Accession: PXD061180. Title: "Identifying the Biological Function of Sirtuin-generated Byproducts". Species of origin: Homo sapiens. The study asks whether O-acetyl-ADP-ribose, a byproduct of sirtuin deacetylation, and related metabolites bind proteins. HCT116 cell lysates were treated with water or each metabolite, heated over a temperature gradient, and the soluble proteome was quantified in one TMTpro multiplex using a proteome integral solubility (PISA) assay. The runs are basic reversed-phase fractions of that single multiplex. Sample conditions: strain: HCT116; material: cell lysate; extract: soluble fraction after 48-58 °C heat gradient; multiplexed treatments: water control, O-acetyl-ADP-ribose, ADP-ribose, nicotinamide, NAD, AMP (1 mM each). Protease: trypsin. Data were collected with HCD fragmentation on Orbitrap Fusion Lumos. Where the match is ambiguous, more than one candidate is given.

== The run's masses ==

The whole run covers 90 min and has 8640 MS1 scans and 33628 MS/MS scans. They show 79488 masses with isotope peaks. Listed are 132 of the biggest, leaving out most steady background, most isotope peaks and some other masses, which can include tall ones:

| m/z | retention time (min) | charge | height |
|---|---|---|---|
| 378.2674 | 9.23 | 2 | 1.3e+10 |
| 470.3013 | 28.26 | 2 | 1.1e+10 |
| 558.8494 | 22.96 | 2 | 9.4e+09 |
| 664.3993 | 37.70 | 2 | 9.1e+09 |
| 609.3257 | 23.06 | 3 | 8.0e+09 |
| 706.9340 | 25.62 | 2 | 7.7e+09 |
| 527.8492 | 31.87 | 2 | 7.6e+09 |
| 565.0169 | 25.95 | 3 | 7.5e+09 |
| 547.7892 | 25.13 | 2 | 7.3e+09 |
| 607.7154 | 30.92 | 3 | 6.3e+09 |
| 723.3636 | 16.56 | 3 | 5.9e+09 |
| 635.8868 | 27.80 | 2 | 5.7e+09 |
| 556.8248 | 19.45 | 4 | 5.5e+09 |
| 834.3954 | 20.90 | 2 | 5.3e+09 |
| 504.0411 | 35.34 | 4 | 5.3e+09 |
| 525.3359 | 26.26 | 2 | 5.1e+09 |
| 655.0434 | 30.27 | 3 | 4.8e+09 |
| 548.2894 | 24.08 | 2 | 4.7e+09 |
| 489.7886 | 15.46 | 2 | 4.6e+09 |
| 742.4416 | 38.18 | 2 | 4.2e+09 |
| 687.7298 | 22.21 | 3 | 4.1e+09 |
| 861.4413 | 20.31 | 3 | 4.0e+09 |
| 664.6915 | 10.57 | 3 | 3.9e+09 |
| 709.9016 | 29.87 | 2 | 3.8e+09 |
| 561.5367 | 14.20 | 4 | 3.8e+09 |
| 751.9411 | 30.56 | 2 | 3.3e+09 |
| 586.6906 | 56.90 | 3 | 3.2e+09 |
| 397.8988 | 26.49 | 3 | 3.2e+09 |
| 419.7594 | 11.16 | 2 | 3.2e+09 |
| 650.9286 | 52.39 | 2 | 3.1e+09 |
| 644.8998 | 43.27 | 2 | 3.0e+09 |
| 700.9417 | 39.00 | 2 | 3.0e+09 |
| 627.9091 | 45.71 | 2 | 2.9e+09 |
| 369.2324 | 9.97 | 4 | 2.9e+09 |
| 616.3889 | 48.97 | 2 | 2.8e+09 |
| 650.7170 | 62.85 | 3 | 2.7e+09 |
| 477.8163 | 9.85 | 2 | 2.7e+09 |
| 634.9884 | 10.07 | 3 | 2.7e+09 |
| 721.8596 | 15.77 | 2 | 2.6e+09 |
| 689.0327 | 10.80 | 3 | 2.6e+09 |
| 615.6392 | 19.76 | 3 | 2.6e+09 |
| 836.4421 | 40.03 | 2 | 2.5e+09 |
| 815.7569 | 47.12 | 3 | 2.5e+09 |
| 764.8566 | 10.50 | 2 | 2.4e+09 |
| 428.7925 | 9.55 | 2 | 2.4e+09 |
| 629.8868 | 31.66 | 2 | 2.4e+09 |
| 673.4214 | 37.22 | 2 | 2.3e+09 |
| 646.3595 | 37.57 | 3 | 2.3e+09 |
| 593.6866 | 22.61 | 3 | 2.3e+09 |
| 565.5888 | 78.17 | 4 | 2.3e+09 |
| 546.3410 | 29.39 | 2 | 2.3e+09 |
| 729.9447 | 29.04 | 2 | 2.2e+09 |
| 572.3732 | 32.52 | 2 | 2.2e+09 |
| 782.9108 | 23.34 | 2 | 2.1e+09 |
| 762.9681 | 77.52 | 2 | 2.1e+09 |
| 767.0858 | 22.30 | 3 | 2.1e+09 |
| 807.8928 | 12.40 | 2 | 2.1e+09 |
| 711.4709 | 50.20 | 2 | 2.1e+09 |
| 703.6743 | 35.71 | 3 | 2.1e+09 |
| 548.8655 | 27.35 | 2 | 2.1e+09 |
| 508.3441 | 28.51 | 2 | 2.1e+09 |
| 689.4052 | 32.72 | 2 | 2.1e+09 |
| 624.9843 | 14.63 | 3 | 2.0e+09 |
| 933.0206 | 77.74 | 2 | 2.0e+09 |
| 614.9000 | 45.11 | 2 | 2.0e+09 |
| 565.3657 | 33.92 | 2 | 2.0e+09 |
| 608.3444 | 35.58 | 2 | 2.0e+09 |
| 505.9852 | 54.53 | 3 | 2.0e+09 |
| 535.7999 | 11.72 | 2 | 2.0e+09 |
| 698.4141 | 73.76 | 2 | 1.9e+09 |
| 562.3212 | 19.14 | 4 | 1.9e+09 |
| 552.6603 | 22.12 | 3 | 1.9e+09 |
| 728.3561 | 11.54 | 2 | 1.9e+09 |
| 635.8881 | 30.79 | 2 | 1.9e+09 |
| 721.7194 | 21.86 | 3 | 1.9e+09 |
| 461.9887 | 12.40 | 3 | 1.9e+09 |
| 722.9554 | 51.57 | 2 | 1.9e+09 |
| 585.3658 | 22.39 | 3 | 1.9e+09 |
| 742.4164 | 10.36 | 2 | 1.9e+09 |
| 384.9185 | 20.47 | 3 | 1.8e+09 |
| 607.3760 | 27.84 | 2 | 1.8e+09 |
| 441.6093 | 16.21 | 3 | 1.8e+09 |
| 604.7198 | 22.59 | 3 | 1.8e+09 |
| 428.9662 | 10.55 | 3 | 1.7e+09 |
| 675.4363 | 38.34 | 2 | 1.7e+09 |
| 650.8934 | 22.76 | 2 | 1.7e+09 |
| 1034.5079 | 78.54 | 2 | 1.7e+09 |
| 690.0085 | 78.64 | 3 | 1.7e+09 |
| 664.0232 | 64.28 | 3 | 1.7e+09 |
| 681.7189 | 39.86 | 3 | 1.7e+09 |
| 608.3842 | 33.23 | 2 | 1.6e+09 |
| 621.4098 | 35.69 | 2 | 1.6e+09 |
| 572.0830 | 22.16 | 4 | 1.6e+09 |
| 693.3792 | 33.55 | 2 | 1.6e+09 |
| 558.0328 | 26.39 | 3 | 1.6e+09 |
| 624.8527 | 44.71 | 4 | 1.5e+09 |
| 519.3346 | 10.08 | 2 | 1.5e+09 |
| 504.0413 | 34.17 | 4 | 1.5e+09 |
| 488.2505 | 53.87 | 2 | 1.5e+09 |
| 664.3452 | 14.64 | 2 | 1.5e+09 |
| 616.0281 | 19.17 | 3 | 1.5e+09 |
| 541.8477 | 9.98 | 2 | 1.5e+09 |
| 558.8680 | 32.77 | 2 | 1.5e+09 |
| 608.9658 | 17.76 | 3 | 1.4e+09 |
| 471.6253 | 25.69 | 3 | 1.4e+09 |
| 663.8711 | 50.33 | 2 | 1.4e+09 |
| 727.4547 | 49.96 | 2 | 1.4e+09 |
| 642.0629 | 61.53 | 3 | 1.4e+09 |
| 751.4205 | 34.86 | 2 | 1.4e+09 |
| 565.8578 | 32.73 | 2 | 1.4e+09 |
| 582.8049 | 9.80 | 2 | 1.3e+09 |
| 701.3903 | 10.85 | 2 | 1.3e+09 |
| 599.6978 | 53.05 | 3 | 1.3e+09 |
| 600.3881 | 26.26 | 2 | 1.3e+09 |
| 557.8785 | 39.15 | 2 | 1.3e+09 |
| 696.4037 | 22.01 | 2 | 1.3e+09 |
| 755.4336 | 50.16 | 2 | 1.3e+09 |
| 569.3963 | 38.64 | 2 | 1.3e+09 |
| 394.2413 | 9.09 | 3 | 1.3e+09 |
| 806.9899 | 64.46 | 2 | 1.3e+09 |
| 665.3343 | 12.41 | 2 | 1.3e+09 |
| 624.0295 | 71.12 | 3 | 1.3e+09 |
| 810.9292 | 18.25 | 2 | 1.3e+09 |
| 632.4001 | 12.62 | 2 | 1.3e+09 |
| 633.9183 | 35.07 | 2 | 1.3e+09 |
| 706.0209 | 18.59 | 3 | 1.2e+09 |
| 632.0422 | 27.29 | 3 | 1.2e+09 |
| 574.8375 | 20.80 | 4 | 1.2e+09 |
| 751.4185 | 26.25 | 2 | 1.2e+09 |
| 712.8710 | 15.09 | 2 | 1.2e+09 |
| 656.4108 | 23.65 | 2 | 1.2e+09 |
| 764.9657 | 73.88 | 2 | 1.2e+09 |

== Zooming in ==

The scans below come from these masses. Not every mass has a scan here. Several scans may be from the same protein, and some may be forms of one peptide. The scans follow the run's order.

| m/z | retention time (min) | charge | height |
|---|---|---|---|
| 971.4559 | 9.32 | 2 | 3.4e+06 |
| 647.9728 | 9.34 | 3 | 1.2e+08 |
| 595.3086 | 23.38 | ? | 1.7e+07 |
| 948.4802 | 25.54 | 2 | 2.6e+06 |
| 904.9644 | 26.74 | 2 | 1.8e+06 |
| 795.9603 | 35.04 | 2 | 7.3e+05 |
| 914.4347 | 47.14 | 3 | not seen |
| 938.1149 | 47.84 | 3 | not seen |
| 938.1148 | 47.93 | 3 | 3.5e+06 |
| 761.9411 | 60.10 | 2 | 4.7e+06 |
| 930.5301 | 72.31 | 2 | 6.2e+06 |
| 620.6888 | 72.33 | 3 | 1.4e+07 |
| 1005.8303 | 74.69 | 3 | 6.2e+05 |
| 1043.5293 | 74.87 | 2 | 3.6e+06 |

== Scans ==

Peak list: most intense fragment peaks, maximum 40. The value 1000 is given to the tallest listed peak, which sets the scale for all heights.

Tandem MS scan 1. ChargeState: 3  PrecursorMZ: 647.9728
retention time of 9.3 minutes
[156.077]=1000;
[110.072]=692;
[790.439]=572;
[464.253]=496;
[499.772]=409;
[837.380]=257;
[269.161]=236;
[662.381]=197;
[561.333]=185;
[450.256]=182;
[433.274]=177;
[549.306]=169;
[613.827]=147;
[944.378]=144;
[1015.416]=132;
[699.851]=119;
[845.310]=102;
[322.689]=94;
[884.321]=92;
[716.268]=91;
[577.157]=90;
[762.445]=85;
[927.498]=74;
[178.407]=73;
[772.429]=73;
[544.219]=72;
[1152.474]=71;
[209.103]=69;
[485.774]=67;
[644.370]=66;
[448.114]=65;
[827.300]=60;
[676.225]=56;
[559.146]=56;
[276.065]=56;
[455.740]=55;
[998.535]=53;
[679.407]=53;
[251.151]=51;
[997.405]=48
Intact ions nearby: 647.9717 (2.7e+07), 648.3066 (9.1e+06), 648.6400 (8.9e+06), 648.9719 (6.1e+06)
Proposed sequence: (tmtpro)-QQTQHAVEGDC(cam)DIH [99%]
Protein: Alpha-2-HS-glycoprotein (AHSG, P12763, Bos taurus), a common contaminant
Fragment annotation:
  156.077 y1
  269.161 y2
  544.219 y4
  716.268 y6
  845.310 y7
  944.378 y8
  1015.416 y9
  1152.474 y10
  433.274 b1
  561.333 b2
  662.381 b3
  790.439 b4
  927.498 b5
  464.253 b5²⁺
  998.535 b6
  499.772 b6²⁺
  549.306 b7²⁺
  613.827 b8²⁺
  699.851 b10²⁺
  837.380 b12²⁺
  251.151 y2-H2O
  827.300 y7-H2O
  997.405 y9-H2O
  644.370 b3-H2O
  772.429 b4-H2O
  455.740 b5-NH3²⁺
  762.445 a4
  209.103 int. HA
  276.065 int. DC(cam)
  448.114 int. GDC(cam)D
  110.072 imm H

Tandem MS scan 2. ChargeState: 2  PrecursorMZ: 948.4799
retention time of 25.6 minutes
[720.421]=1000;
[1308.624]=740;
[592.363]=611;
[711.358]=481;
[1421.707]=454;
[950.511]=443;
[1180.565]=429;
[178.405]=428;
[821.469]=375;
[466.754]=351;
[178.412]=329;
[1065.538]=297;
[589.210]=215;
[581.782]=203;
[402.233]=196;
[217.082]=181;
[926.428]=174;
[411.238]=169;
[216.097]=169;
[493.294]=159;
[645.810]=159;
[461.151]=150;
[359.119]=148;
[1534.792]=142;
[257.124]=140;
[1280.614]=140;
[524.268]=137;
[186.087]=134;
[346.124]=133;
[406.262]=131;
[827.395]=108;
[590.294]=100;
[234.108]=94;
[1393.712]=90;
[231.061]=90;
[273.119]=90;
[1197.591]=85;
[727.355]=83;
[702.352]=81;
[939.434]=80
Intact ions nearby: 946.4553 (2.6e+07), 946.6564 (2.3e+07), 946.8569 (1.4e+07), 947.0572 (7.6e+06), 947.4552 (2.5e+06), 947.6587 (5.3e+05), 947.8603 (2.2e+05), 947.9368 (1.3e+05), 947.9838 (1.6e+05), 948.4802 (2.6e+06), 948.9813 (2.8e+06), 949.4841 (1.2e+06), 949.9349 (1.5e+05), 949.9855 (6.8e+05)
Proposed sequence: (tmtpro)-TSVQTEDDQLIAGQS [99%]
Protein: Catenin alpha-1 (CTNNA1, P35221) (or a close relative)
Fragment annotation:
  234.108 y2
  406.262 b1
  493.294 b2
  592.363 b3
  720.421 b4
  821.469 b5
  950.511 b6
  1065.538 b7
  1180.565 b8
  1308.624 b9
  1421.707 b10
  1534.792 b11
  216.097 y2-H2O
  217.082 y2-NH3
  273.119 y3-H2O
  1393.712 a10
  186.087 int. GQ
  231.061 int. DD
  257.124 int. AGQ
  346.124 int. TED
  359.119 int. DDQ
  461.151 int. TEDD

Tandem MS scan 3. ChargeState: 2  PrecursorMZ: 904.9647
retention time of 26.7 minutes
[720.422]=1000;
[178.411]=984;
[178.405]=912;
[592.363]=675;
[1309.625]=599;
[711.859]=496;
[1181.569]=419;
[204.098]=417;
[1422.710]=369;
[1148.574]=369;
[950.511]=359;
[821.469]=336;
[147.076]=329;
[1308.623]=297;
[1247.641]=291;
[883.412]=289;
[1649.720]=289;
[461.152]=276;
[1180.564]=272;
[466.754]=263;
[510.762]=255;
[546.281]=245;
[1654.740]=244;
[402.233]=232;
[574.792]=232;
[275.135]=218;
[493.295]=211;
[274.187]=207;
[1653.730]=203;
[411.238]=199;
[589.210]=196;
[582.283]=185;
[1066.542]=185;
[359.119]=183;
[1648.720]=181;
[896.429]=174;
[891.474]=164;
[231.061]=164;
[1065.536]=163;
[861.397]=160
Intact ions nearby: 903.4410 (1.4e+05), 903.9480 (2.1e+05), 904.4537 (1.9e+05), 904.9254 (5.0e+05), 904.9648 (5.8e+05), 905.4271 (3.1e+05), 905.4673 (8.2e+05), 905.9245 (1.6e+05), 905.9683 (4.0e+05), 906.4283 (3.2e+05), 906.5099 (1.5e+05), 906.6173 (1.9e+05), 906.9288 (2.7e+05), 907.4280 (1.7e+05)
Relative to scan 2, the neutral mass is about 87.03 Da lighter. Recurring here: that scan's b2, b3, b4, b5, b6, b7, b8 and b9. Shifted by that mass: scan 2's y2 to 147.076 (y1 here).
Proposed sequence: (tmtpro)-TSVQTEDDQLIAGQ [99%]
Protein: Catenin alpha-1 (CTNNA1, P35221) (or a close relative)
Fragment annotation:
  147.076 y1
  204.098 y2
  275.135 y3
  493.295 b2
  592.363 b3
  720.422 b4
  821.469 b5
  950.511 b6
  1065.536 b7
  1180.564 b8
  1308.623 b9
  359.119 int. DDQ
  461.152 int. TEDD
  1066.542 b7 M+1

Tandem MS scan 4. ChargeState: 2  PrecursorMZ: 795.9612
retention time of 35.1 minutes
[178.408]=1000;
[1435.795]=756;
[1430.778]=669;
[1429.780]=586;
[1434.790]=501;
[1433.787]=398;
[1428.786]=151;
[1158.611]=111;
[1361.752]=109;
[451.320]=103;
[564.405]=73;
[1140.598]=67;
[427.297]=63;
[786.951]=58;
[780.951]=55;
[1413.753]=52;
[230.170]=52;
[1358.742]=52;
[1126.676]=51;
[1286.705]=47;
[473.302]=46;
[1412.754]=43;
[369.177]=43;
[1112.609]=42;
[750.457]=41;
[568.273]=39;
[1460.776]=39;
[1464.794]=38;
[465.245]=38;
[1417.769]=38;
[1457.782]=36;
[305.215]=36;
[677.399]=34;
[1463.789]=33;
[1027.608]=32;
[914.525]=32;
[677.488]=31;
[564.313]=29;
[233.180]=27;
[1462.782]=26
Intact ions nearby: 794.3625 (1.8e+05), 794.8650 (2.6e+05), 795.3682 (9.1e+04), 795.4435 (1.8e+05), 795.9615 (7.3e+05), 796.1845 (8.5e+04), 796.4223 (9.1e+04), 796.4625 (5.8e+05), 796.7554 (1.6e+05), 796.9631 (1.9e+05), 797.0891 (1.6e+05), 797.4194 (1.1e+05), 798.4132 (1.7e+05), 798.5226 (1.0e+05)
Proposed sequence: (tmtpro)-C(cam)VIALQEK(tmtpro) with a sodium ion in place of a proton (+21.982 Da); the site is not settled [40%]
Protein: Catenin alpha-1 (CTNNA1, P35221), if the peptide is right
Fragment annotation:
  451.320 y1
  914.525 y5
  1027.608 y6
  1126.676 y7
  465.245 b1
  564.313 b2
  677.399 b3
  1140.598 b7
  1112.609 a7
  786.951 parent-H2O²⁺
  305.215 whole tag

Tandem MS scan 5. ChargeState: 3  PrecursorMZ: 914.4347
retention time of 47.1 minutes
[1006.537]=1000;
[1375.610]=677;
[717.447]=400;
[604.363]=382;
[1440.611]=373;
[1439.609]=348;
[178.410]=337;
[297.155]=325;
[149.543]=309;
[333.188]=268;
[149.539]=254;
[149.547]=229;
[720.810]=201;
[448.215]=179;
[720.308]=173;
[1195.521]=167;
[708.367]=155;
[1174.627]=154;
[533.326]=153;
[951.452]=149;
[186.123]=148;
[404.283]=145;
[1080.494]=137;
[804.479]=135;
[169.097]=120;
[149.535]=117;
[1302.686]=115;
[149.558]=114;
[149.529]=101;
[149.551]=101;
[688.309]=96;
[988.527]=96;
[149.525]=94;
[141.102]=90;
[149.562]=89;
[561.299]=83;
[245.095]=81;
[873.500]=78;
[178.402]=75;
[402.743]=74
Proposed sequence: (tmtpro)-VEALSSDPAQPM(ox)DENEFIDASR [98%]
Protein: Catenin alpha-1 (CTNNA1, P35221)
Fragment annotation:
  333.188 y3
  448.215 y4
  561.299 y5
  708.367 y6
  951.452 y8
  1080.494 y9
  1195.521 y10
  1439.609 y12
  720.308 y12²⁺
  404.283 b1
  533.326 b2
  604.363 b3
  717.447 b4
  804.479 b5
  1006.537 b7
  1174.627 b9
  1302.686 b10
  1375.610 y12-CH4SO
  688.309 y12-CH4SO²⁺
  873.500 b6-H2O
  988.527 b7-H2O
  141.102 int. PA-CO
  169.097 int. PA
  245.095 int. PM(ox)
  297.155 int. PAQ
  720.810 y12²⁺ M+1
  1440.611 y12 M+1

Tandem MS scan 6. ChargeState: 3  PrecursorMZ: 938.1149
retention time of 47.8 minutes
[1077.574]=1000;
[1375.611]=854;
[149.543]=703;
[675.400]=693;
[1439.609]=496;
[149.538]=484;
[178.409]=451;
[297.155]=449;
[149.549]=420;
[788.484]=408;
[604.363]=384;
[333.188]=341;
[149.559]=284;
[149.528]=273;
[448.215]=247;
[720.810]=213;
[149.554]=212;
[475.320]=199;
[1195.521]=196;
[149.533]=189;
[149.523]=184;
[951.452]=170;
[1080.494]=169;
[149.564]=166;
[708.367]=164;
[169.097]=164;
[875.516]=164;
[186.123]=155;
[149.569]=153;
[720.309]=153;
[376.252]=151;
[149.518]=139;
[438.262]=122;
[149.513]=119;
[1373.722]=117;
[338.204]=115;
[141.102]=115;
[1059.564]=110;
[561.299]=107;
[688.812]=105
Against scan 5, this peptide measures about 71.04 Da heavier. The peaks in common include that scan's y4, y5, y6, y8, y9, y10, y12 and y12²⁺. Moved by the same mass: that scan's b1 to 475.320 (b2 here), b2 to 604.363 (b3 here), b3 to 675.400 (b4 here), b4 to 788.484 (b5 here), b5 to 875.516 (b6 here).
Proposed sequence: (tmtpro)-AVEALSSDPAQPM(ox)DENEFIDASR [95%]
Protein: Catenin alpha-1 (CTNNA1, P35221)
Fragment annotation:
  333.188 y3
  448.215 y4
  561.299 y5
  708.367 y6
  951.452 y8
  1080.494 y9
  1195.521 y10
  1439.609 y12
  720.309 y12²⁺
  376.252 b1
  475.320 b2
  604.363 b3
  675.400 b4
  788.484 b5
  875.516 b6
  1077.574 b8
  1373.722 b11
  1375.611 y12-CH4SO
  1059.564 b8-H2O
  141.102 int. PA-CO
  169.097 int. PA
  297.155 int. PAQ
  720.810 y12²⁺ M+1

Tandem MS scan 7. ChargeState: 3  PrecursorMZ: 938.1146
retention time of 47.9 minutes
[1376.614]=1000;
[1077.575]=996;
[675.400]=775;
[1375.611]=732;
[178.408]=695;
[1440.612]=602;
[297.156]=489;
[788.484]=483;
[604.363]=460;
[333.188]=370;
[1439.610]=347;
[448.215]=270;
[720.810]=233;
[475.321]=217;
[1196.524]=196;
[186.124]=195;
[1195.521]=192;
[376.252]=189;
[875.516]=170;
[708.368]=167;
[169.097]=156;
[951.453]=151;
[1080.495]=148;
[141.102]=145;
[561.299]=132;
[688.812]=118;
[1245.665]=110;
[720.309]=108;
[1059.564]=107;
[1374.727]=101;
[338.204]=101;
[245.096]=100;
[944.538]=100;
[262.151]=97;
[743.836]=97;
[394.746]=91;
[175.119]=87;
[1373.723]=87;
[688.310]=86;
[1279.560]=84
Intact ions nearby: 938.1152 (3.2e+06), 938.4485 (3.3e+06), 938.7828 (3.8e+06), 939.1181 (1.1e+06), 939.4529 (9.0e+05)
Same precursor as scan 6 and at about the same time. The peaks in common include that scan's y4, y5, y6, y8, y9, y10, y12 and y12²⁺.
Proposed sequence: (tmtpro)-AVEALSSDPAQPM(ox)DENEFIDASR [98%]
Protein: Catenin alpha-1 (CTNNA1, P35221)
Fragment annotation:
  175.119 y1
  262.151 y2
  333.188 y3
  448.215 y4
  561.299 y5
  708.368 y6
  951.453 y8
  1080.495 y9
  1195.521 y10
  1439.610 y12
  720.309 y12²⁺
  376.252 b1
  475.321 b2
  604.363 b3
  675.400 b4
  788.484 b5
  875.516 b6
  1077.575 b8
  1245.665 b10
  1373.723 b11
  1375.611 y12-CH4SO
  688.310 y12-CH4SO²⁺
  944.538 b7-H2O
  1059.564 b8-H2O
  141.102 int. PA-CO
  169.097 int. PA
  245.096 int. PM(ox)
  297.156 int. PAQ
  688.812 y12-CH4SO²⁺ M+1
  1196.524 y10 M+1
  1374.727 b11 M+1
  1376.614 y12-CH4SO M+1
  1440.612 y12 M+1

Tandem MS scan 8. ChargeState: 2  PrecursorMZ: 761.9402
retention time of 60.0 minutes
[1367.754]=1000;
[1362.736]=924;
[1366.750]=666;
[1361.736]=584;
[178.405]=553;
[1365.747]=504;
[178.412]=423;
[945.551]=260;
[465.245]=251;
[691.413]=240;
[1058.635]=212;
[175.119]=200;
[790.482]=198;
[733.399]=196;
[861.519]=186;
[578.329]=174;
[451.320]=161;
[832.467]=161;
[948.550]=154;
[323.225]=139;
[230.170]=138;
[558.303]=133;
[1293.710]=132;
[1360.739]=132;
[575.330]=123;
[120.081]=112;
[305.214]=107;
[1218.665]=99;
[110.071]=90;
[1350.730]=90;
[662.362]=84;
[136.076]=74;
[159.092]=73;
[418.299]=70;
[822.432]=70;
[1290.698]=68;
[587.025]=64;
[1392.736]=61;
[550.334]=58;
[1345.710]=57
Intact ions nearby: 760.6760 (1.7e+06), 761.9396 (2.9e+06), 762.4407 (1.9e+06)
Proposed sequence: (tmtpro)-C(cam)ILVASPGFVR [99%]
Protein: Protein pelota homolog (PELO, Q9BRX2)
Fragment annotation:
  175.119 y1
  575.330 y5
  662.362 y6
  733.399 y7
  832.467 y8
  945.551 y9
  1058.635 y10
  465.245 b1
  578.329 b2
  691.413 b3
  790.482 b4
  861.519 b5
  948.550 b6
  558.303 y5-NH3
  550.334 a2
  120.081 imm F
  305.214 whole tag

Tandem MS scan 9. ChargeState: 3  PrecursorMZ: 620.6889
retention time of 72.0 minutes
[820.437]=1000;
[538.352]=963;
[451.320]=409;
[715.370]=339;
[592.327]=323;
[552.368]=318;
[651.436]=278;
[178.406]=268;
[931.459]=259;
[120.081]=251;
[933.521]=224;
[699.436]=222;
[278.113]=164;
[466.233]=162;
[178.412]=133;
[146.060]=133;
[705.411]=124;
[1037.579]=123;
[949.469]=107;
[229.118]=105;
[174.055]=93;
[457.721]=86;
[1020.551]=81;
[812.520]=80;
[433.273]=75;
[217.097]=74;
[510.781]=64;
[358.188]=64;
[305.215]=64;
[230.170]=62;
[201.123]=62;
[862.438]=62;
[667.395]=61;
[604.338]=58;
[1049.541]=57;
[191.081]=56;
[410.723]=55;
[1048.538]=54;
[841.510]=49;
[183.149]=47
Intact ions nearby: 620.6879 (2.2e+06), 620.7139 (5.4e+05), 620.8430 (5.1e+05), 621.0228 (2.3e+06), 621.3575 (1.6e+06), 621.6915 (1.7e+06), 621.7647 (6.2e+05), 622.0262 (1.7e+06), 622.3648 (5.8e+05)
Proposed sequence: (tmtpro)-QD(-h2o)GQFSVLFTK(tmtpro) [85%]
Protein: Alpha-2-HS-glycoprotein (AHSG, P12763, Bos taurus), a common contaminant
Fragment annotation:
  451.320 y1
  552.368 y2
  699.436 y3
  812.520 y4
  433.273 b1
  715.370 b4
  862.438 b5
  949.469 b6
  1048.538 b7
  931.459 b6-H2O
  120.081 imm F
  305.215 whole tag
  1049.541 b7 M+1

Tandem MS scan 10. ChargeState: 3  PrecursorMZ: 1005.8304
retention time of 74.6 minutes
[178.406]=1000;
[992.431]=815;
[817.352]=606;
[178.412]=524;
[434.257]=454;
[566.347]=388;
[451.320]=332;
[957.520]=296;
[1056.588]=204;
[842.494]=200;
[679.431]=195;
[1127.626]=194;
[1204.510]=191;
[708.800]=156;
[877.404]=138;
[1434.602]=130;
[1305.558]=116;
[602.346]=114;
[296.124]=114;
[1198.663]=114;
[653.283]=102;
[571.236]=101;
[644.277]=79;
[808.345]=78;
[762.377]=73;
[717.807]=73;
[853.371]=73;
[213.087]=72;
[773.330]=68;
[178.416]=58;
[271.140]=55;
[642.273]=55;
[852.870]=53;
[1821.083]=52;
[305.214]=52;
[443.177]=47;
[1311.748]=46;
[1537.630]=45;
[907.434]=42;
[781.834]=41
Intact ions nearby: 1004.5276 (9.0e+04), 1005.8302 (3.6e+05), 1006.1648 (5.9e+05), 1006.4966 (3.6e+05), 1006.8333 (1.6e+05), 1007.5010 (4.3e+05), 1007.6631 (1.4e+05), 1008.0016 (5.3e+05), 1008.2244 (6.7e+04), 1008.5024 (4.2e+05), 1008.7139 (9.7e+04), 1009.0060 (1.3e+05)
Proposed sequence: (tmtpro)-EPAC(cam)DDPDTEQAALAAVDYIN(deam)K(tmtpro) [99%]
Protein: Alpha-2-HS-glycoprotein (AHSG, P12763, Bos taurus), a common contaminant
Fragment annotation:
  451.320 y1
  566.347 y2
  679.431 y3
  842.494 y4
  957.520 y5
  1056.588 y6
  1127.626 y7
  1198.663 y8
  1311.748 y9
  434.257 b1
  602.346 b3
  762.377 b4
  877.404 b5
  992.431 b6
  1204.510 b8
  1305.558 b9
  1434.602 b10
  213.087 int. DP
  271.140 int. QAA
  443.177 int. PDTE
  571.236 int. PDTEQ
  642.273 int. PDTEQA
  305.214 whole tag

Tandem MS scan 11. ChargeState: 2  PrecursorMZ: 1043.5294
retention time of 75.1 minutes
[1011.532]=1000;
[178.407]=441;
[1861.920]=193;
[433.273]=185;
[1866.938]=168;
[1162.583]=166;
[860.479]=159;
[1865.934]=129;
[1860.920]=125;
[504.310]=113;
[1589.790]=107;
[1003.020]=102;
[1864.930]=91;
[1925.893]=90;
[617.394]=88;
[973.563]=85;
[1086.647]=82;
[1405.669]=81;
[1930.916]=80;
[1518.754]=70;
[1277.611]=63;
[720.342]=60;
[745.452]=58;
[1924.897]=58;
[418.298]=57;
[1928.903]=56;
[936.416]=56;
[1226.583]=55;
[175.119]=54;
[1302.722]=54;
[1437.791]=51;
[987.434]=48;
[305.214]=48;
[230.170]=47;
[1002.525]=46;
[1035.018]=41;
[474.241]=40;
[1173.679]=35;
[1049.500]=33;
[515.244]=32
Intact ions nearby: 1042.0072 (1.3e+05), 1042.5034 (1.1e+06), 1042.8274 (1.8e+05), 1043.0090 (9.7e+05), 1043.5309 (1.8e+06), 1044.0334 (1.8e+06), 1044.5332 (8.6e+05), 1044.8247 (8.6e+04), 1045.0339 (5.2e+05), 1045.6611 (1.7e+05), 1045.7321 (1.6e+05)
Proposed sequence: (tmtpro)-QALQDLLSEYM(ox)GNAGR [99%]
Protein: Catenin alpha-1 (CTNNA1, P35221)
Fragment annotation:
  175.119 y1
  474.241 y5
  1226.583 y11
  433.273 b1
  504.310 b2
  617.394 b3
  745.452 b4
  860.479 b5
  973.563 b6
  1086.647 b7
  1173.679 b8
  1302.722 b9
  720.342 y7-CH4SO
  936.416 y9-CH4SO
  1049.500 y10-CH4SO
  1162.583 y11-CH4SO
  1277.611 y12-CH4SO
  1405.669 y13-CH4SO
  1518.754 y14-CH4SO
  1589.790 y15-CH4SO
  1011.532 parent-CH4SO²⁺
  1035.018 parent-NH3²⁺
  305.214 whole tag

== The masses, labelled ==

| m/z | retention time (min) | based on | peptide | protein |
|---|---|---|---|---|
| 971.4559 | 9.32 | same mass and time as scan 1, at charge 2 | (tmtpro)-QQTQHAVEGDC(cam)DIH | AHSG of Bos taurus, a contaminant |
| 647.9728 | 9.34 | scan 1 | (tmtpro)-QQTQHAVEGDC(cam)DIH | AHSG of Bos taurus, a contaminant |
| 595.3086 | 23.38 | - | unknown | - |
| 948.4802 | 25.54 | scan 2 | (tmtpro)-TSVQTEDDQLIAGQS | CTNNA1 (or a close relative) |
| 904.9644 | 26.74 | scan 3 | (tmtpro)-TSVQTEDDQLIAGQ | CTNNA1 (or a close relative) |
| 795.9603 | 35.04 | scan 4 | (tmtpro)-C(cam)VIALQEK(tmtpro) with a sodium ion in place of a proton (+21.982 Da); the site is not settled (only a guess) | CTNNA1, if the peptide is right |
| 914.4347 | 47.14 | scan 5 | (tmtpro)-VEALSSDPAQPM(ox)DENEFIDASR | CTNNA1 |
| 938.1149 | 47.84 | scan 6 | (tmtpro)-AVEALSSDPAQPM(ox)DENEFIDASR | CTNNA1 |
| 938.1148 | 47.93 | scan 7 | (tmtpro)-AVEALSSDPAQPM(ox)DENEFIDASR | CTNNA1 |
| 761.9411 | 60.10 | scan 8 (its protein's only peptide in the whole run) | (tmtpro)-C(cam)ILVASPGFVR | PELO (rests on one peptide) |
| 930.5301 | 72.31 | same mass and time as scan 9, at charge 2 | (tmtpro)-QD(-h2o)GQFSVLFTK(tmtpro) | AHSG of Bos taurus, a contaminant |
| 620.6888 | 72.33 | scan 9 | (tmtpro)-QD(-h2o)GQFSVLFTK(tmtpro) | AHSG of Bos taurus, a contaminant |
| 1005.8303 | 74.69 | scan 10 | (tmtpro)-EPAC(cam)DDPDTEQAALAAVDYIN(deam)K(tmtpro) | AHSG of Bos taurus, a contaminant |
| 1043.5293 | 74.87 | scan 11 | (tmtpro)-QALQDLLSEYM(ox)GNAGR | CTNNA1 |

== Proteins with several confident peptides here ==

- Scans 1, 9 and 10: 3 peptides of Alpha-2-HS-glycoprotein (AHSG, P12763, Bos taurus), a common contaminant. These scans cover residues 29-50, 104-117 and 121-131 of its 359 residues.
- Scans 2, 3, 5, 6, 7 and 11: 5 peptides of Catenin alpha-1 (CTNNA1, P35221). These scans cover residues 342-357, 594-616 and 654-668 of its 906 residues. 2 of the peptides could also come from a close relative. Scan 4 may belong here too.